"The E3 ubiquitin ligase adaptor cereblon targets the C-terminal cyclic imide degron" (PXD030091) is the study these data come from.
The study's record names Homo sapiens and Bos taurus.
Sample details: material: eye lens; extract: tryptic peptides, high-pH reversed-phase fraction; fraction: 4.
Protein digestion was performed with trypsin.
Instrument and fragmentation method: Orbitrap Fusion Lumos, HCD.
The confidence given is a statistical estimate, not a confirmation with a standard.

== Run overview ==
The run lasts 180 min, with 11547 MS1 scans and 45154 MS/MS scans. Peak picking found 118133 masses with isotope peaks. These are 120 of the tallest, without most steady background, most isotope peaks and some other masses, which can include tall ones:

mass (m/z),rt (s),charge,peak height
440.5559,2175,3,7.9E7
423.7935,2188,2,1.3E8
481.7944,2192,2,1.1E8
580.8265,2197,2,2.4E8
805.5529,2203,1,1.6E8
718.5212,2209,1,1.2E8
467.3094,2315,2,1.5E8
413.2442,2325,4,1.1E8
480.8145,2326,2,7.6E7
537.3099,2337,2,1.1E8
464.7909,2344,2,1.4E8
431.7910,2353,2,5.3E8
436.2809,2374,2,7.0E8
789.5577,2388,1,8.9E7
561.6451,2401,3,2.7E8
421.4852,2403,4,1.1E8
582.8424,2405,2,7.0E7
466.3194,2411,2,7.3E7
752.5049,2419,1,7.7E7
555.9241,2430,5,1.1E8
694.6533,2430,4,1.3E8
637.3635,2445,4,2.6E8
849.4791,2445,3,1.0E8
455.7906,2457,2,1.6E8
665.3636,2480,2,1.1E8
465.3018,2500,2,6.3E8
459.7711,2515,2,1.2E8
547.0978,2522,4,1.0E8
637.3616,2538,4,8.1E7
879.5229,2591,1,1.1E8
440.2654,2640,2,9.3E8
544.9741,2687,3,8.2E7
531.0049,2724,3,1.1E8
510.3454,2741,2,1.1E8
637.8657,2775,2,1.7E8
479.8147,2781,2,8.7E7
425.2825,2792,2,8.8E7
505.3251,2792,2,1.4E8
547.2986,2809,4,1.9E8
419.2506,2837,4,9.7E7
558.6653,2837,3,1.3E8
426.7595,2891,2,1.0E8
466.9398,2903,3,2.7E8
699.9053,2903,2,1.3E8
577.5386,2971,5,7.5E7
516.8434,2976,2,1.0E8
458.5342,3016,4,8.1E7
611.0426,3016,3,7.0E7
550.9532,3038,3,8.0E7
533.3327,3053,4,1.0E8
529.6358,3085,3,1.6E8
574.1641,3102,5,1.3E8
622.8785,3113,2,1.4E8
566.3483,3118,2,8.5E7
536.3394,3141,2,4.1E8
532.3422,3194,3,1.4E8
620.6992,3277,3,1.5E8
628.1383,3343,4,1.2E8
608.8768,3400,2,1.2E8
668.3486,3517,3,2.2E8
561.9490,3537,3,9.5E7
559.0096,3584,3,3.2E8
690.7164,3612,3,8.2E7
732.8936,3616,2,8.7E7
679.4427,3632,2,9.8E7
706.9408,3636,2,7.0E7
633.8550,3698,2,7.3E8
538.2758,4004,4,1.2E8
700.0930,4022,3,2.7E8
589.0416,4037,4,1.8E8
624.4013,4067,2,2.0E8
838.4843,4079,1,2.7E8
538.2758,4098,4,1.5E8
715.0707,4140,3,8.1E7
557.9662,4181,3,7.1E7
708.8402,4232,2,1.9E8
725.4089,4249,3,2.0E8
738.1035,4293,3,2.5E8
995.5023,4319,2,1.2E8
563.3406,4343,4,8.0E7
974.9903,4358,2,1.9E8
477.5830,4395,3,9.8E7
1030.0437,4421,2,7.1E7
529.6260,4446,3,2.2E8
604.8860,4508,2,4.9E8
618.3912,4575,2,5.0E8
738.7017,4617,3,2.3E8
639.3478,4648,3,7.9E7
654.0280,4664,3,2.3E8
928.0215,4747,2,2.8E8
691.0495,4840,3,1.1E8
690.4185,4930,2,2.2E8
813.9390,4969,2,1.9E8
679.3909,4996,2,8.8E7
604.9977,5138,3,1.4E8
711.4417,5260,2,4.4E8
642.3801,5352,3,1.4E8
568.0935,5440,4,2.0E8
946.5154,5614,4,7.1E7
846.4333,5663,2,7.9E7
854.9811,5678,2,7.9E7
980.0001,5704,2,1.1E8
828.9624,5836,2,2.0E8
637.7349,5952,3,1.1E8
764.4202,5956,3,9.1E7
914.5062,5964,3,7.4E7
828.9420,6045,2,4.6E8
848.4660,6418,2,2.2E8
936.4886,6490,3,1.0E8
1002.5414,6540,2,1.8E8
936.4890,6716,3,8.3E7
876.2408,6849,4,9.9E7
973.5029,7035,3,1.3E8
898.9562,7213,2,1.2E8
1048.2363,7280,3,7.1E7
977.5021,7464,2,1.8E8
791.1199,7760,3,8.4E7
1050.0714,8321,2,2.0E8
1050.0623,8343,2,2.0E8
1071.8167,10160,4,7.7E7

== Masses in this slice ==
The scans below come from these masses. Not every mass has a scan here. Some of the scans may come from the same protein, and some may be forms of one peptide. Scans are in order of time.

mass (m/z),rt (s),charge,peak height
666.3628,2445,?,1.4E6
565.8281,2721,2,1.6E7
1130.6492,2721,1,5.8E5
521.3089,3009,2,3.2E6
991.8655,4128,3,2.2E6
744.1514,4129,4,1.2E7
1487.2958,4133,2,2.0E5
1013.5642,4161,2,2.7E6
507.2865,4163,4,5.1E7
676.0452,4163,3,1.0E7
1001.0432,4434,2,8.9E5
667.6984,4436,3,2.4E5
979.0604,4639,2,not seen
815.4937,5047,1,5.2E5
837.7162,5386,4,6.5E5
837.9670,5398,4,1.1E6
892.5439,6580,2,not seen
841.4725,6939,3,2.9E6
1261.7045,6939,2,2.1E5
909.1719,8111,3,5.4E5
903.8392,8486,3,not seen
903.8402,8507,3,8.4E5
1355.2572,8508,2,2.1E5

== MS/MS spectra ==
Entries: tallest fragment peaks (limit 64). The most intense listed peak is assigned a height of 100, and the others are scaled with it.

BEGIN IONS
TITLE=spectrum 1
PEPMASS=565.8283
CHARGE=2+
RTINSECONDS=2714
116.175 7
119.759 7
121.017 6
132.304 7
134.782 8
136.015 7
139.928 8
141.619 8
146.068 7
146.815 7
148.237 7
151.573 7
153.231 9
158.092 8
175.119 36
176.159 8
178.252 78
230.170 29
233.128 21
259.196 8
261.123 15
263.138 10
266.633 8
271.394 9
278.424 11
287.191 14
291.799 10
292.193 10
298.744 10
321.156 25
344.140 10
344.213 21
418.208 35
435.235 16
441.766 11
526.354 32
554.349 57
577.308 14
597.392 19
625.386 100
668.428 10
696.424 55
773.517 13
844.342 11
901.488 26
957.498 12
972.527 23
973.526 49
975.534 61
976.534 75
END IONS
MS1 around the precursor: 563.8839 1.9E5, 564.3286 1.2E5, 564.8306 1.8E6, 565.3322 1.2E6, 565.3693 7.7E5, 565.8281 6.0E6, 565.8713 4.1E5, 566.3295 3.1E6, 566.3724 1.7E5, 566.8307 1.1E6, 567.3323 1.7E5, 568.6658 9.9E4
Match: (+229.16)-GGPLAAPYR (confident)
Matched peaks:
175.119,y1
435.235,y3
577.308,y5
287.191,b1
344.213,b2
554.349,b4
625.386,b5
696.424,b6
158.092,y1-NH3
321.156,y2-NH3
418.208,y3-NH3
259.196,a1
526.354,a4
597.392,a5
668.428,a6
230.170,cleaved tag

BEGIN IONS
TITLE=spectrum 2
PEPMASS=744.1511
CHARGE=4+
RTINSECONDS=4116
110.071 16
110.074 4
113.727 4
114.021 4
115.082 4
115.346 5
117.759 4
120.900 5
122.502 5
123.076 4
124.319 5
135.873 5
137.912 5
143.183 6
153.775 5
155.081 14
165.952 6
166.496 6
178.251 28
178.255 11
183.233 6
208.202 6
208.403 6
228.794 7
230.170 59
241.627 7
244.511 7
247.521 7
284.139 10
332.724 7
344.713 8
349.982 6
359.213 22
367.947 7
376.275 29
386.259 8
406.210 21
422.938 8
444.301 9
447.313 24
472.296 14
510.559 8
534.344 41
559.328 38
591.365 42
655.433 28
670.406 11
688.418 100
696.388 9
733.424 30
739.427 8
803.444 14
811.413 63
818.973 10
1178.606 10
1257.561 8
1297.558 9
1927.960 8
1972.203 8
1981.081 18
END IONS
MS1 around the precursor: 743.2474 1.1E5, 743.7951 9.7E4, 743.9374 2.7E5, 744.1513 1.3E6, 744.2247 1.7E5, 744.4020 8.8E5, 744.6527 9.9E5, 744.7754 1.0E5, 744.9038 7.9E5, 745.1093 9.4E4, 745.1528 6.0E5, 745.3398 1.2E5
Match: (+229.16)-EISHDPSLK(+229.16)PWTASYDPGSAK(+229.16) (confident)
Matched peaks:
376.275,y1
447.313,y2
534.344,y3
591.365,y4
688.418,y5
344.713,y5^2
803.444,y6
359.213,b1
472.296,b2
559.328,b3
696.388,b4
811.413,b5
406.210,b5^2
733.424,b9^2
670.406,y5-H2O
444.301,a2
155.081,int(PG)
284.139,int(PW)
655.433,int(PSLK(+229.16))
110.071,imm. H
230.170,cleaved tag

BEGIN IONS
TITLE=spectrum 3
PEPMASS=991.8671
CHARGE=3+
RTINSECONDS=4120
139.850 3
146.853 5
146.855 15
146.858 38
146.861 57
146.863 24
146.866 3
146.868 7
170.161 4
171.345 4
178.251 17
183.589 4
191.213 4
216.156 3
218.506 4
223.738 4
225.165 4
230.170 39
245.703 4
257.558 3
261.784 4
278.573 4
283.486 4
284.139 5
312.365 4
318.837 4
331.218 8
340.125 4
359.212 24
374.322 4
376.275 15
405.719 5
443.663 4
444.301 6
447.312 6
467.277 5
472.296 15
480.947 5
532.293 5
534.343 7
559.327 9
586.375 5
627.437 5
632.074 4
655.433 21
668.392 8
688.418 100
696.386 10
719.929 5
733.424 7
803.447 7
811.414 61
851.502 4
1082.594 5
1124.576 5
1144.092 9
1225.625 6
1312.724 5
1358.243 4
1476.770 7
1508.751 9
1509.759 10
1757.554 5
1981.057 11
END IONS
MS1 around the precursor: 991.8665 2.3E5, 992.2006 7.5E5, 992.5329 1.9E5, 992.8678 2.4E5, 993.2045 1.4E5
Same neutral mass as scan 2, in a different charge state and at about the same time. The peaks in common include scan 2's b4, b5, b9^2, y1, y2, y3, y5 and y6.
Match: (+229.16)-EISHDPSLK(+229.16)PWTASYDPGSAK(+229.16) (confident)
Matched peaks:
376.275,y1
447.312,y2
534.343,y3
688.418,y5
803.447,y6
1124.576,y9
1225.625,y10
1508.751,y12
359.212,b1
472.296,b2
559.327,b3
696.386,b4
811.414,b5
733.424,b9^2
331.218,a1
444.301,a2
668.392,a4
284.139,int(PW)
340.125,int(SHD)
655.433,int(PSLK(+229.16))
230.170,cleaved tag
1509.759,y12 isotope

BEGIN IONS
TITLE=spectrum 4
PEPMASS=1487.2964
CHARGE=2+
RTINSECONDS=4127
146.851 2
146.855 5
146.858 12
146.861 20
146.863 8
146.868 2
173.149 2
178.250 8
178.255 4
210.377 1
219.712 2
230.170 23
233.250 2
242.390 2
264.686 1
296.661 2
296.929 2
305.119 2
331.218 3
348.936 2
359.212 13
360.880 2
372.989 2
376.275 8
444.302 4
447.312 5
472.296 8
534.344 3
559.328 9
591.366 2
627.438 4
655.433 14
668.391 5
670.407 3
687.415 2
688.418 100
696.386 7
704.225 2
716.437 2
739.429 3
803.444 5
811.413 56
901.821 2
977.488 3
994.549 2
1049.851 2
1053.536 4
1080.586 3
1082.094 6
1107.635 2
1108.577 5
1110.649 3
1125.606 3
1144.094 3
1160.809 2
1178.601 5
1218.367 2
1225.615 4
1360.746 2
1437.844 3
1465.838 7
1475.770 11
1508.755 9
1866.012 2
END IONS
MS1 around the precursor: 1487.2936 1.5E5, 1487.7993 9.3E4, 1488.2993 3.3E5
The same neutral mass as scan 3, at another charge and at about the same time. Recurring here: scan 3's b5, y1, y2, y3, y5, y6, y10 and y12.
Match: (+229.16)-EISHDPSLK(+229.16)PWTASYDPGSAK(+229.16) (confident)
Matched peaks:
376.275,y1
447.312,y2
534.344,y3
591.366,y4
688.418,y5
803.444,y6
1053.536,y8
1225.615,y10
1508.755,y12
1866.012,y13
1082.094,y16^2
359.212,b1
472.296,b2
559.328,b3
696.386,b4
811.413,b5
1108.577,b8
1465.838,b9
670.407,y5-H2O
977.488,b7-H2O
331.218,a1
444.302,a2
668.391,a4
1080.586,a8
1437.844,a9
655.433,int(PSLK(+229.16))
230.170,cleaved tag

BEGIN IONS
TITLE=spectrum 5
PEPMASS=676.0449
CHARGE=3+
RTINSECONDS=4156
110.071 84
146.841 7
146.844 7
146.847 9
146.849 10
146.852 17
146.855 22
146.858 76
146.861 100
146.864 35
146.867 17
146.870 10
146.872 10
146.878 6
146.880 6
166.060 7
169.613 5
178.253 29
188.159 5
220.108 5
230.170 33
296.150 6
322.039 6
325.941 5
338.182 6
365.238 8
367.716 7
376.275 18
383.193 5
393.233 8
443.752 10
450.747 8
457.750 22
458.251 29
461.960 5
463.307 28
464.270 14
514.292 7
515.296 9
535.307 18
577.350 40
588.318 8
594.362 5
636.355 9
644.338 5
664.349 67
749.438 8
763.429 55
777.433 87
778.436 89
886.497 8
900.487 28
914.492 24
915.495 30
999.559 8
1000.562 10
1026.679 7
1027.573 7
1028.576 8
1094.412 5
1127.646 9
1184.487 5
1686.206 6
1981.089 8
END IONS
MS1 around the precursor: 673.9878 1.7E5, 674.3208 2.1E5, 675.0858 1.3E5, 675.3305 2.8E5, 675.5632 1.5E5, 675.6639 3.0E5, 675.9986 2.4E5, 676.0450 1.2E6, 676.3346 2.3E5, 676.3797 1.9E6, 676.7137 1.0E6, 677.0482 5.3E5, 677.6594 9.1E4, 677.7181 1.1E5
Match: (+229.16)-YAAELHLVHWNSK(+229.16) (confident)
Matched peaks:
376.275,y1
463.307,y2
577.350,y3
763.429,y4
900.487,y5
450.747,y5^2
999.559,y6
393.233,b1
464.270,b2
535.307,b3
664.349,b4
777.433,b5
914.492,b6
457.750,b6^2
1027.573,b7
514.292,b7^2
365.238,a1
636.355,a4
749.438,a5
886.497,a6
110.071,imm. H
230.170,cleaved tag
1000.562,y6 isotope
1028.576,b7 isotope

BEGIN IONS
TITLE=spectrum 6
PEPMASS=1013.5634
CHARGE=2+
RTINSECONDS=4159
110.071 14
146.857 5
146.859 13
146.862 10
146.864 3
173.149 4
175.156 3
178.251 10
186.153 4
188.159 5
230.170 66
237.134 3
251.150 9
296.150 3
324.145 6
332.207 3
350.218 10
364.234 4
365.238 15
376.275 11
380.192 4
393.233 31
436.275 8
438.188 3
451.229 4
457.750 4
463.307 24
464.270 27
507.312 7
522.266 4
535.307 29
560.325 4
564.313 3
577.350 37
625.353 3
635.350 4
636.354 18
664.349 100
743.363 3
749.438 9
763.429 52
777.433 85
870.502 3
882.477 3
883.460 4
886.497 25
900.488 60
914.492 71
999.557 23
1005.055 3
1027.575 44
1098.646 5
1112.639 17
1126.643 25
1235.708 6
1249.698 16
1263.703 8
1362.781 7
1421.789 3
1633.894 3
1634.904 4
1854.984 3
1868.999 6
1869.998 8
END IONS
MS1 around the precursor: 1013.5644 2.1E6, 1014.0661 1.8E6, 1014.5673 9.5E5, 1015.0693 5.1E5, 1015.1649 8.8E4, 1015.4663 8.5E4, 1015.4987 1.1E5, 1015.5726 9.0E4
Same neutral mass as scan 5, in a different charge state and at about the same time. Shared peaks include scan 5's b6^2, b7, y1, y2, y3, y4, y5 and y6.
Match: (+229.16)-YAAELHLVHWNSK(+229.16) (confident)
Matched peaks:
376.275,y1
463.307,y2
577.350,y3
763.429,y4
900.488,y5
999.557,y6
1112.639,y7
1249.698,y8
625.353,y8^2
1362.781,y9
1633.894,y12
393.233,b1
464.270,b2
535.307,b3
664.349,b4
777.433,b5
914.492,b6
457.750,b6^2
1027.575,b7
1126.643,b8
1263.703,b9
560.325,y3-NH3
882.477,y5-H2O
883.460,y5-NH3
365.238,a1
436.275,a2
507.312,a3
636.354,a4
749.438,a5
886.497,a6
1098.646,a8
1235.708,a9
1005.055,parent-NH3^2
237.134,int(VH)
251.150,int(LH)
296.150,int(HW-CO)
324.145,int(HW)
350.218,int(HLV)
364.234,int(LHL)
380.192,int(ELH)
438.188,int(HWN)
451.229,int(AELH)
110.071,imm. H
230.170,cleaved tag
1634.904,y12 isotope

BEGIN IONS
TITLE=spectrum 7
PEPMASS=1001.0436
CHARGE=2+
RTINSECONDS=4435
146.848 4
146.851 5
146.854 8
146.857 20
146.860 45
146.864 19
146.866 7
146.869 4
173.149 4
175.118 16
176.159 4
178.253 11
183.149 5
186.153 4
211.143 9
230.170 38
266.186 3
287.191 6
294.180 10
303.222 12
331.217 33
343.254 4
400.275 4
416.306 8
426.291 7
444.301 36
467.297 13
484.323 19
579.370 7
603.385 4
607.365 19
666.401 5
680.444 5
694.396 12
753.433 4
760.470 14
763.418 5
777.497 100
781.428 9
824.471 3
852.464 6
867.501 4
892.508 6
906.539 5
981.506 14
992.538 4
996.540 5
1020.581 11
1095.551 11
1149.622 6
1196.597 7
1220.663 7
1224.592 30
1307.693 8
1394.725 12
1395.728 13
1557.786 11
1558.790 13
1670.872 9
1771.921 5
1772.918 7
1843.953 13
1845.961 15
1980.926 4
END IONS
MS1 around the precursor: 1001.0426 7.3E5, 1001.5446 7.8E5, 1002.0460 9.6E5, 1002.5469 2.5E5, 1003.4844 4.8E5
Match: (+229.16)-TLYSSAENEPPVPLVR (confident)
Matched peaks:
175.118,y1
484.323,y4
680.444,y6
777.497,y7
906.539,y8
1020.581,y9
1149.622,y10
1220.663,y11
1307.693,y12
1394.725,y13
1557.786,y14
1670.872,y15
331.217,b1
444.301,b2
607.365,b3
694.396,b4
781.428,b5
852.464,b6
981.506,b7
1095.551,b8
1224.592,b9
467.297,y4-NH3
760.470,y7-NH3
426.291,b2-H2O
763.418,b5-H2O
303.222,a1
416.306,a2
579.370,a3
666.401,a4
753.433,a5
824.471,a6
1196.597,a9
992.538,parent-NH3^2
183.149,int(PL-CO)
211.143,int(PL)
294.180,int(PPV)
603.385,int(PPVPLV)
230.170,cleaved tag
1395.728,y13 isotope
1558.790,y14 isotope

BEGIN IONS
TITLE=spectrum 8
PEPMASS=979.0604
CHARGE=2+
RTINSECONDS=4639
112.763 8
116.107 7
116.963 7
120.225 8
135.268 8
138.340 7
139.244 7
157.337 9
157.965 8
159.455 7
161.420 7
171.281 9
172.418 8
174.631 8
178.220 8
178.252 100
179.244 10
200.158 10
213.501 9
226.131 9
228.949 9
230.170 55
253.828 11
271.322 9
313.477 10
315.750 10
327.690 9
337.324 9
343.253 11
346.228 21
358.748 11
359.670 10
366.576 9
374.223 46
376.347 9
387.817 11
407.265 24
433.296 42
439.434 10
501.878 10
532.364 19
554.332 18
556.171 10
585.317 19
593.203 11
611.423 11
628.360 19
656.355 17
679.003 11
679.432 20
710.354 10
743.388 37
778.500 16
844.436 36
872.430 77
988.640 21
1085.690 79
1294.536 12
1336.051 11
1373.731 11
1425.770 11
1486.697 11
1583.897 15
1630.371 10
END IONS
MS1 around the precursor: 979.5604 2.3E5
Match: (+229.16)-GSPNASEPPLVFVGK(+229.16) (confident)
Matched peaks:
433.296,y2
532.364,y3
679.432,y4
778.500,y5
988.640,y7
1085.690,y8
1583.897,y13
374.223,b2
585.317,b4
656.355,b5
743.388,b6
872.430,b7
346.228,a2
628.360,a5
844.436,a7
407.265,int(PPLV)
554.332,int(PPLVF)
230.170,cleaved tag

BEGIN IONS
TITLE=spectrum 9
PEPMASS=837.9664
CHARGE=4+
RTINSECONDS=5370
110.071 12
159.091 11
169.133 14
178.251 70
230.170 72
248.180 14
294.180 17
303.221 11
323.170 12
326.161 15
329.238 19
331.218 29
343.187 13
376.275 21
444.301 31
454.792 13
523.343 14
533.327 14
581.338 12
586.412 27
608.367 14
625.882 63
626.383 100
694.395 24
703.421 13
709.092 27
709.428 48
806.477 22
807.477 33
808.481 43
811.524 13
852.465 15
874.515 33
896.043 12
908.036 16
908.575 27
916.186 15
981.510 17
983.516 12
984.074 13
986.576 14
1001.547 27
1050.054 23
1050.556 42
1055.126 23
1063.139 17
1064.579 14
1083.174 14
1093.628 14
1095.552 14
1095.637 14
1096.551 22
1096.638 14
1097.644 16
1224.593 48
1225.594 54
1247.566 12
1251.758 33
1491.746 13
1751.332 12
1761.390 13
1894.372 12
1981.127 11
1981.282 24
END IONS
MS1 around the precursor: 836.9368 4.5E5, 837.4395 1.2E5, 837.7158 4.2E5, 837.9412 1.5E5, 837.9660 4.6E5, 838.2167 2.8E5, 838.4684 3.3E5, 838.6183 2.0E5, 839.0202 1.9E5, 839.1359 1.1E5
Match: (+229.16)-TLYSSAENEPPVPLVRN(+0.98)WRPPQPIK(+229.16) selected as M+1 (fairly confident)
Matched peaks:
376.275,y1
586.412,y3
811.524,y5
908.575,y6
454.792,y6^2
625.882,y8^2
331.218,b1
444.301,b2
694.395,b4
852.465,b6
981.510,b7
1095.552,b8
1224.593,b9
303.221,a1
294.180,int(PPV)
323.170,int(PPQ)
581.338,int(PLVRN(+0.98))
159.091,imm. W
230.170,cleaved tag
626.383,y8^2 isotope
1096.551,b8 isotope
1225.594,b9 isotope

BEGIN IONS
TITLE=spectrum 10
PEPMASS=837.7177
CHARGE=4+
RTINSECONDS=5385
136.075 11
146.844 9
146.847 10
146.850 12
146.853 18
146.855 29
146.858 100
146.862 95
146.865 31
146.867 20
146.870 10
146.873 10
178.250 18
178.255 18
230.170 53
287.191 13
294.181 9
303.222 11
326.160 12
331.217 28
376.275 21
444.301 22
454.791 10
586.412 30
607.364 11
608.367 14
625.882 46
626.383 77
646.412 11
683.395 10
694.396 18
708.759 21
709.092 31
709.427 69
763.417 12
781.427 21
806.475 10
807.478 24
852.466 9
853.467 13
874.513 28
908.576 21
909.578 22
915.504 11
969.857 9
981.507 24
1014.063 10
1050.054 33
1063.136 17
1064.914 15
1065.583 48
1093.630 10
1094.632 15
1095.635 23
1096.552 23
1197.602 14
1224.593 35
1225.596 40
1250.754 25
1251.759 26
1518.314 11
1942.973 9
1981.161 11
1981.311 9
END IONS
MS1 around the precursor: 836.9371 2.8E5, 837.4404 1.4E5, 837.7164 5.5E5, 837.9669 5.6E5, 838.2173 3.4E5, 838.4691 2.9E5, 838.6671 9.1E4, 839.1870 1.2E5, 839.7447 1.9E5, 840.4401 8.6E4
Relative to scan 7, the neutral mass is about 1346.77 Da heavier. The peaks in common include that scan's b1, b2, b3, b4, b5, b6, b7 and b9.
Match: (+229.16)-TLYSSAENEPPVPLVRN(+0.98)WRPPQPIK(+229.16) (fairly confident)
Matched peaks:
376.275,y1
586.412,y3
908.576,y6
454.791,y6^2
1250.754,y8
625.882,y8^2
683.395,y9^2
708.759,y16^3
331.217,b1
444.301,b2
607.364,b3
694.396,b4
781.427,b5
852.466,b6
981.507,b7
1224.593,b9
763.417,b5-H2O
303.222,a1
294.181,int(PPV)
136.075,imm. Y
230.170,cleaved tag
709.092,y16^3 isotope
709.427,y16^3 2nd isotope
909.578,y6 isotope
1225.596,b9 isotope
1251.759,y8 isotope

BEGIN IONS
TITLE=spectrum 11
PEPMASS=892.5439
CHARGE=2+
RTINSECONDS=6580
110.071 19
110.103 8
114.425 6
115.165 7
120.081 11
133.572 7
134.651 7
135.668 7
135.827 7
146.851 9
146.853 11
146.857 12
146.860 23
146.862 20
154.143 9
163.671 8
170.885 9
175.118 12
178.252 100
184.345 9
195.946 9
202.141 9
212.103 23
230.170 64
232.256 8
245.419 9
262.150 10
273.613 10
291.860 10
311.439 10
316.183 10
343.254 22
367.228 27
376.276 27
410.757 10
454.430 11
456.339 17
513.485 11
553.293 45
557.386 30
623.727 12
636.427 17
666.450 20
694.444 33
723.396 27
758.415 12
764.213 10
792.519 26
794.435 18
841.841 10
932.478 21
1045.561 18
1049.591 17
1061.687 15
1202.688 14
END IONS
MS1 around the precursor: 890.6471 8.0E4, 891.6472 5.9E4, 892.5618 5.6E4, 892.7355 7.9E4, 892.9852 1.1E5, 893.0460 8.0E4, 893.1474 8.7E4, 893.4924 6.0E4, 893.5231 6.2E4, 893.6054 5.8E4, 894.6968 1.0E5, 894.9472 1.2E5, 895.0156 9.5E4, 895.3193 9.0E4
Match: (+229.16)-HADGIAVVGVFLK(+229.16) (confident)
Matched peaks:
376.276,y1
636.427,y3
792.519,y5
1061.687,y8
367.228,b1
553.293,b3
723.396,b5
794.435,b6
1049.591,b9
110.071,imm. H
120.081,imm. F
230.170,cleaved tag

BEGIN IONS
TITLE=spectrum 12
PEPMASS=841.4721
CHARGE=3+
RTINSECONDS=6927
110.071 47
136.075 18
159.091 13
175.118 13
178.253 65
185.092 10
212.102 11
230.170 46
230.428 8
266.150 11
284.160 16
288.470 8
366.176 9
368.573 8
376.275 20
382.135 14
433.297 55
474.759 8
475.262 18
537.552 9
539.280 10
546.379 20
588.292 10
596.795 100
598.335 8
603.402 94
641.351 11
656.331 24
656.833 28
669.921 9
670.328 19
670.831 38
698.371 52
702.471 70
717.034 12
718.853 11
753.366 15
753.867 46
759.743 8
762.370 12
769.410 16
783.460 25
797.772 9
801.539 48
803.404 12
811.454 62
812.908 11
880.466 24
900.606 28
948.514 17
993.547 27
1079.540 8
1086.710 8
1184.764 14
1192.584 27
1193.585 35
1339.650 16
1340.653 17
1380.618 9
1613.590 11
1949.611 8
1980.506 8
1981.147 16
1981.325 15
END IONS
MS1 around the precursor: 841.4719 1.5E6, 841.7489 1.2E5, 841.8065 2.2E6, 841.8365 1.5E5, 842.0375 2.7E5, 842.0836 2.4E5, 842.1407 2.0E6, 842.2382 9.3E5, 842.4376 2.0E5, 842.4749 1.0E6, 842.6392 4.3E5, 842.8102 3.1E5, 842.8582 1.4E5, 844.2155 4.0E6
Match: (+229.16)-TFYGLHEDFPSVVVVGLGK(+229.16) (confident)
Matched peaks:
376.275,y1
433.297,y2
546.379,y3
603.402,y4
702.471,y5
801.539,y6
900.606,y7
1086.710,y9
641.351,b3
698.371,b4
811.454,b5
948.514,b6
474.759,b6^2
539.280,b7^2
1192.584,b8
596.795,b8^2
1339.650,b9
670.328,b9^2
718.853,b10^2
762.370,b11^2
753.366,b11-H2O^2
783.460,a5
185.092,int(PS)
266.150,int(PSV-H2O)
284.160,int(PSV)
382.135,int(HED)
110.071,imm. H
136.075,imm. Y
230.170,cleaved tag
1193.585,b8 isotope
1340.653,b9 isotope

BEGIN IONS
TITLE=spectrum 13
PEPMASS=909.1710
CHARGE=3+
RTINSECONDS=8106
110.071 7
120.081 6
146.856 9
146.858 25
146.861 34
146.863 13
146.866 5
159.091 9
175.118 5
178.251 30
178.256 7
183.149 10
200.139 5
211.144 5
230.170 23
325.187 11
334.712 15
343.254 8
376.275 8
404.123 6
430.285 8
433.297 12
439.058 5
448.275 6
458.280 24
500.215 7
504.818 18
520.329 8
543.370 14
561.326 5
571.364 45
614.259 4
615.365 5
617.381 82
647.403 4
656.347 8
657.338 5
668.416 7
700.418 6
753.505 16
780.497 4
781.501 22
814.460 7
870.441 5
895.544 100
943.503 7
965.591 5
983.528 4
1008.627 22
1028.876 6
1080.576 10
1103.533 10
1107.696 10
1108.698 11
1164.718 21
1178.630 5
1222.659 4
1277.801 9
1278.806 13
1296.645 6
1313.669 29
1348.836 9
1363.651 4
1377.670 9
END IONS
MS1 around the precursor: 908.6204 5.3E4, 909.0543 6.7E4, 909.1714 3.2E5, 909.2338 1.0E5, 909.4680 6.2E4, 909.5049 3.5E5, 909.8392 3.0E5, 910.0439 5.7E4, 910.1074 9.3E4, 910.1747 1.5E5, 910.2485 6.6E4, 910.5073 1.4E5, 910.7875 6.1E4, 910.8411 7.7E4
Match: (+229.16)-LDLPINIVGLAPLC(+57.02)ENM(+15.99)PSGK(+229.16) (confident)
Matched peaks:
376.275,y1
433.297,y2
520.329,y3
617.381,y4
1377.670,y10
343.254,b1
458.280,b2
571.364,b3
668.416,b4
781.501,b5
895.544,b6
1008.627,b7
1107.696,b8
1164.718,b9
1277.801,b10
1348.836,b11
700.418,y5-CH4SO
814.460,y6-CH4SO
943.503,y7-CH4SO
1103.533,y8-CH4SO
1313.669,y10-CH4SO
430.285,a2
543.370,a3
753.505,a5
183.149,int(LP-CO)
211.144,int(LP)
325.187,int(PIN)
404.123,int(C(+57.02)EN)
500.215,int(PLC(+57.02)E)
614.259,int(PLC(+57.02)EN)
230.170,cleaved tag
1108.698,b8 isotope
1278.806,b10 isotope

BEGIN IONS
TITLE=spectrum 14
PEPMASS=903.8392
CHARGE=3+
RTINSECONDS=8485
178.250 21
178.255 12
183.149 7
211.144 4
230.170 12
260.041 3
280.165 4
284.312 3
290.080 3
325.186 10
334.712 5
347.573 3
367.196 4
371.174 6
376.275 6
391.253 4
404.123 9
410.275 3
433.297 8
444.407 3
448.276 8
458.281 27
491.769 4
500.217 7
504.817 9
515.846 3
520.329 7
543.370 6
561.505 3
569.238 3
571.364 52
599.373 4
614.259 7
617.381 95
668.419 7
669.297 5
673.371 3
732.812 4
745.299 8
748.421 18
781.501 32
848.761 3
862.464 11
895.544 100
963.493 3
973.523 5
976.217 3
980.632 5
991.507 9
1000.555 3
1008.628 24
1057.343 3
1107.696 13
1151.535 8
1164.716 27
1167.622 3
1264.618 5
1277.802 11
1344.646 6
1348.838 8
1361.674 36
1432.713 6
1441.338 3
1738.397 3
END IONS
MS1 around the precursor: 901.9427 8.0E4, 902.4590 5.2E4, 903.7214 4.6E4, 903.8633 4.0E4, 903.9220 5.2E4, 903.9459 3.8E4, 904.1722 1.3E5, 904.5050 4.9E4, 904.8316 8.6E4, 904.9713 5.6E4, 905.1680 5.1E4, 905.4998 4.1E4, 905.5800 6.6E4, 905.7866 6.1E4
Compared with scan 13, this peptide measures about 16.00 Da lighter. Shared peaks include scan 13's b8, b9, b10, b11, y1, y2, y3 and y4. Moved by the same mass: scan 13's y10 to 1361.674.
Match: (+229.16)-LDLPINIVGLAPLC(+57.02)ENMPSGK(+229.16) (confident)
Matched peaks:
376.275,y1
433.297,y2
520.329,y3
617.381,y4
748.421,y5
862.464,y6
991.507,y7
1151.535,y8
1264.618,y9
1361.674,y10
1432.713,y11
458.281,b2
571.364,b3
668.419,b4
781.501,b5
895.544,b6
1008.628,b7
1107.696,b8
1164.716,b9
1277.802,b10
1348.838,b11
599.373,y4-H2O
1344.646,y10-NH3
543.370,a3
980.632,a7
183.149,int(LP-CO)
211.144,int(LP)
290.080,int(C(+57.02)E)
325.186,int(PIN)
371.174,int(PLC(+57.02))
404.123,int(C(+57.02)EN)
500.217,int(PLC(+57.02)E)
614.259,int(PLC(+57.02)EN)
745.299,int(PLC(+57.02)ENM)
230.170,cleaved tag

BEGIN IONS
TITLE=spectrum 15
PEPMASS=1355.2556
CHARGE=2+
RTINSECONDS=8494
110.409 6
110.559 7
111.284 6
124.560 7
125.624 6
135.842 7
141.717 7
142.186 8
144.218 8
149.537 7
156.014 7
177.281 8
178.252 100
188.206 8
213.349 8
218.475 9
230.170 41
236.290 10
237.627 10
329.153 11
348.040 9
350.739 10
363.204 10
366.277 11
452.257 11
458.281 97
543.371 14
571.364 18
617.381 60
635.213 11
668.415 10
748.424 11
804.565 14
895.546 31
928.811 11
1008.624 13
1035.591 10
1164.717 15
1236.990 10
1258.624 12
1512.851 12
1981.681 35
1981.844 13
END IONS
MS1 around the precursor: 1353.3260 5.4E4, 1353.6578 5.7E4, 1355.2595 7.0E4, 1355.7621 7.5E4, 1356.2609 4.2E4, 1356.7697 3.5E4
Same neutral mass as scan 14, at another charge and at about the same time. The peaks in common include that scan's b2, b3, b4, b6, b7, b9, y4 and y5.
Match: (+229.16)-LDLPINIVGLAPLC(+57.02)ENMPSGK(+229.16) (fairly confident)
Matched peaks:
617.381,y4
748.424,y5
458.281,b2
571.364,b3
668.415,b4
895.546,b6
1008.624,b7
1164.717,b9
543.371,a3
230.170,cleaved tag

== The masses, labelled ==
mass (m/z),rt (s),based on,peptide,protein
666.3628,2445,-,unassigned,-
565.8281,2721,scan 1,(+229.16)-GGPLAAPYR,CA3
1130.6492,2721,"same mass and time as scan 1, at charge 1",(+229.16)-GGPLAAPYR,CA3
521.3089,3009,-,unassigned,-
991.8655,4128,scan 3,(+229.16)-EISHDPSLK(+229.16)PWTASYDPGSAK(+229.16),CA3
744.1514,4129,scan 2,(+229.16)-EISHDPSLK(+229.16)PWTASYDPGSAK(+229.16),CA3
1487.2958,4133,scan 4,(+229.16)-EISHDPSLK(+229.16)PWTASYDPGSAK(+229.16),CA3
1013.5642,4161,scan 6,(+229.16)-YAAELHLVHWNSK(+229.16),CA3
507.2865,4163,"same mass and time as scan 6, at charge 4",(+229.16)-YAAELHLVHWNSK(+229.16),CA3
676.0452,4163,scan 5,(+229.16)-YAAELHLVHWNSK(+229.16),CA3
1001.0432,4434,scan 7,(+229.16)-TLYSSAENEPPVPLVR,CA3
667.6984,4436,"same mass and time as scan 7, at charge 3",(+229.16)-TLYSSAENEPPVPLVR,CA3
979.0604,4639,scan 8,(+229.16)-GSPNASEPPLVFVGK(+229.16),LAP3
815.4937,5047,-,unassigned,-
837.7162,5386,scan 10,(+229.16)-TLYSSAENEPPVPLVRN(+0.98)WRPPQPIK(+229.16),CA3
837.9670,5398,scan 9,(+229.16)-TLYSSAENEPPVPLVRN(+0.98)WRPPQPIK(+229.16) selected as M+1,CA3
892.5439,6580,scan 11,(+229.16)-HADGIAVVGVFLK(+229.16),CA3
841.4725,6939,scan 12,(+229.16)-TFYGLHEDFPSVVVVGLGK(+229.16),LAP3
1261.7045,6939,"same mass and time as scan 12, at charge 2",(+229.16)-TFYGLHEDFPSVVVVGLGK(+229.16),LAP3
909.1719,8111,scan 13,(+229.16)-LDLPINIVGLAPLC(+57.02)ENM(+15.99)PSGK(+229.16),LAP3
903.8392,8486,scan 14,(+229.16)-LDLPINIVGLAPLC(+57.02)ENMPSGK(+229.16),LAP3
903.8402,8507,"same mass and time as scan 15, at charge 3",(+229.16)-LDLPINIVGLAPLC(+57.02)ENMPSGK(+229.16),LAP3
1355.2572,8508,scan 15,(+229.16)-LDLPINIVGLAPLC(+57.02)ENMPSGK(+229.16),LAP3

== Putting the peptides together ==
- Scans 1, 2, 3, 4, 5, 6, 7, 9, 10 and 11: 6 peptides of Carbonic anhydrase 3 (CA3, Q3SZX4). These scans cover residues 37-57, 81-89, 114-126, 136-148 and 227-251 of its 260 residues.
- Scans 8, 12, 13, 14 and 15: 3 peptides of Cytosol aminopeptidase (LAP3, P00727). These scans cover residues 85-103, 268-282 and 322-342 of its 519 residues.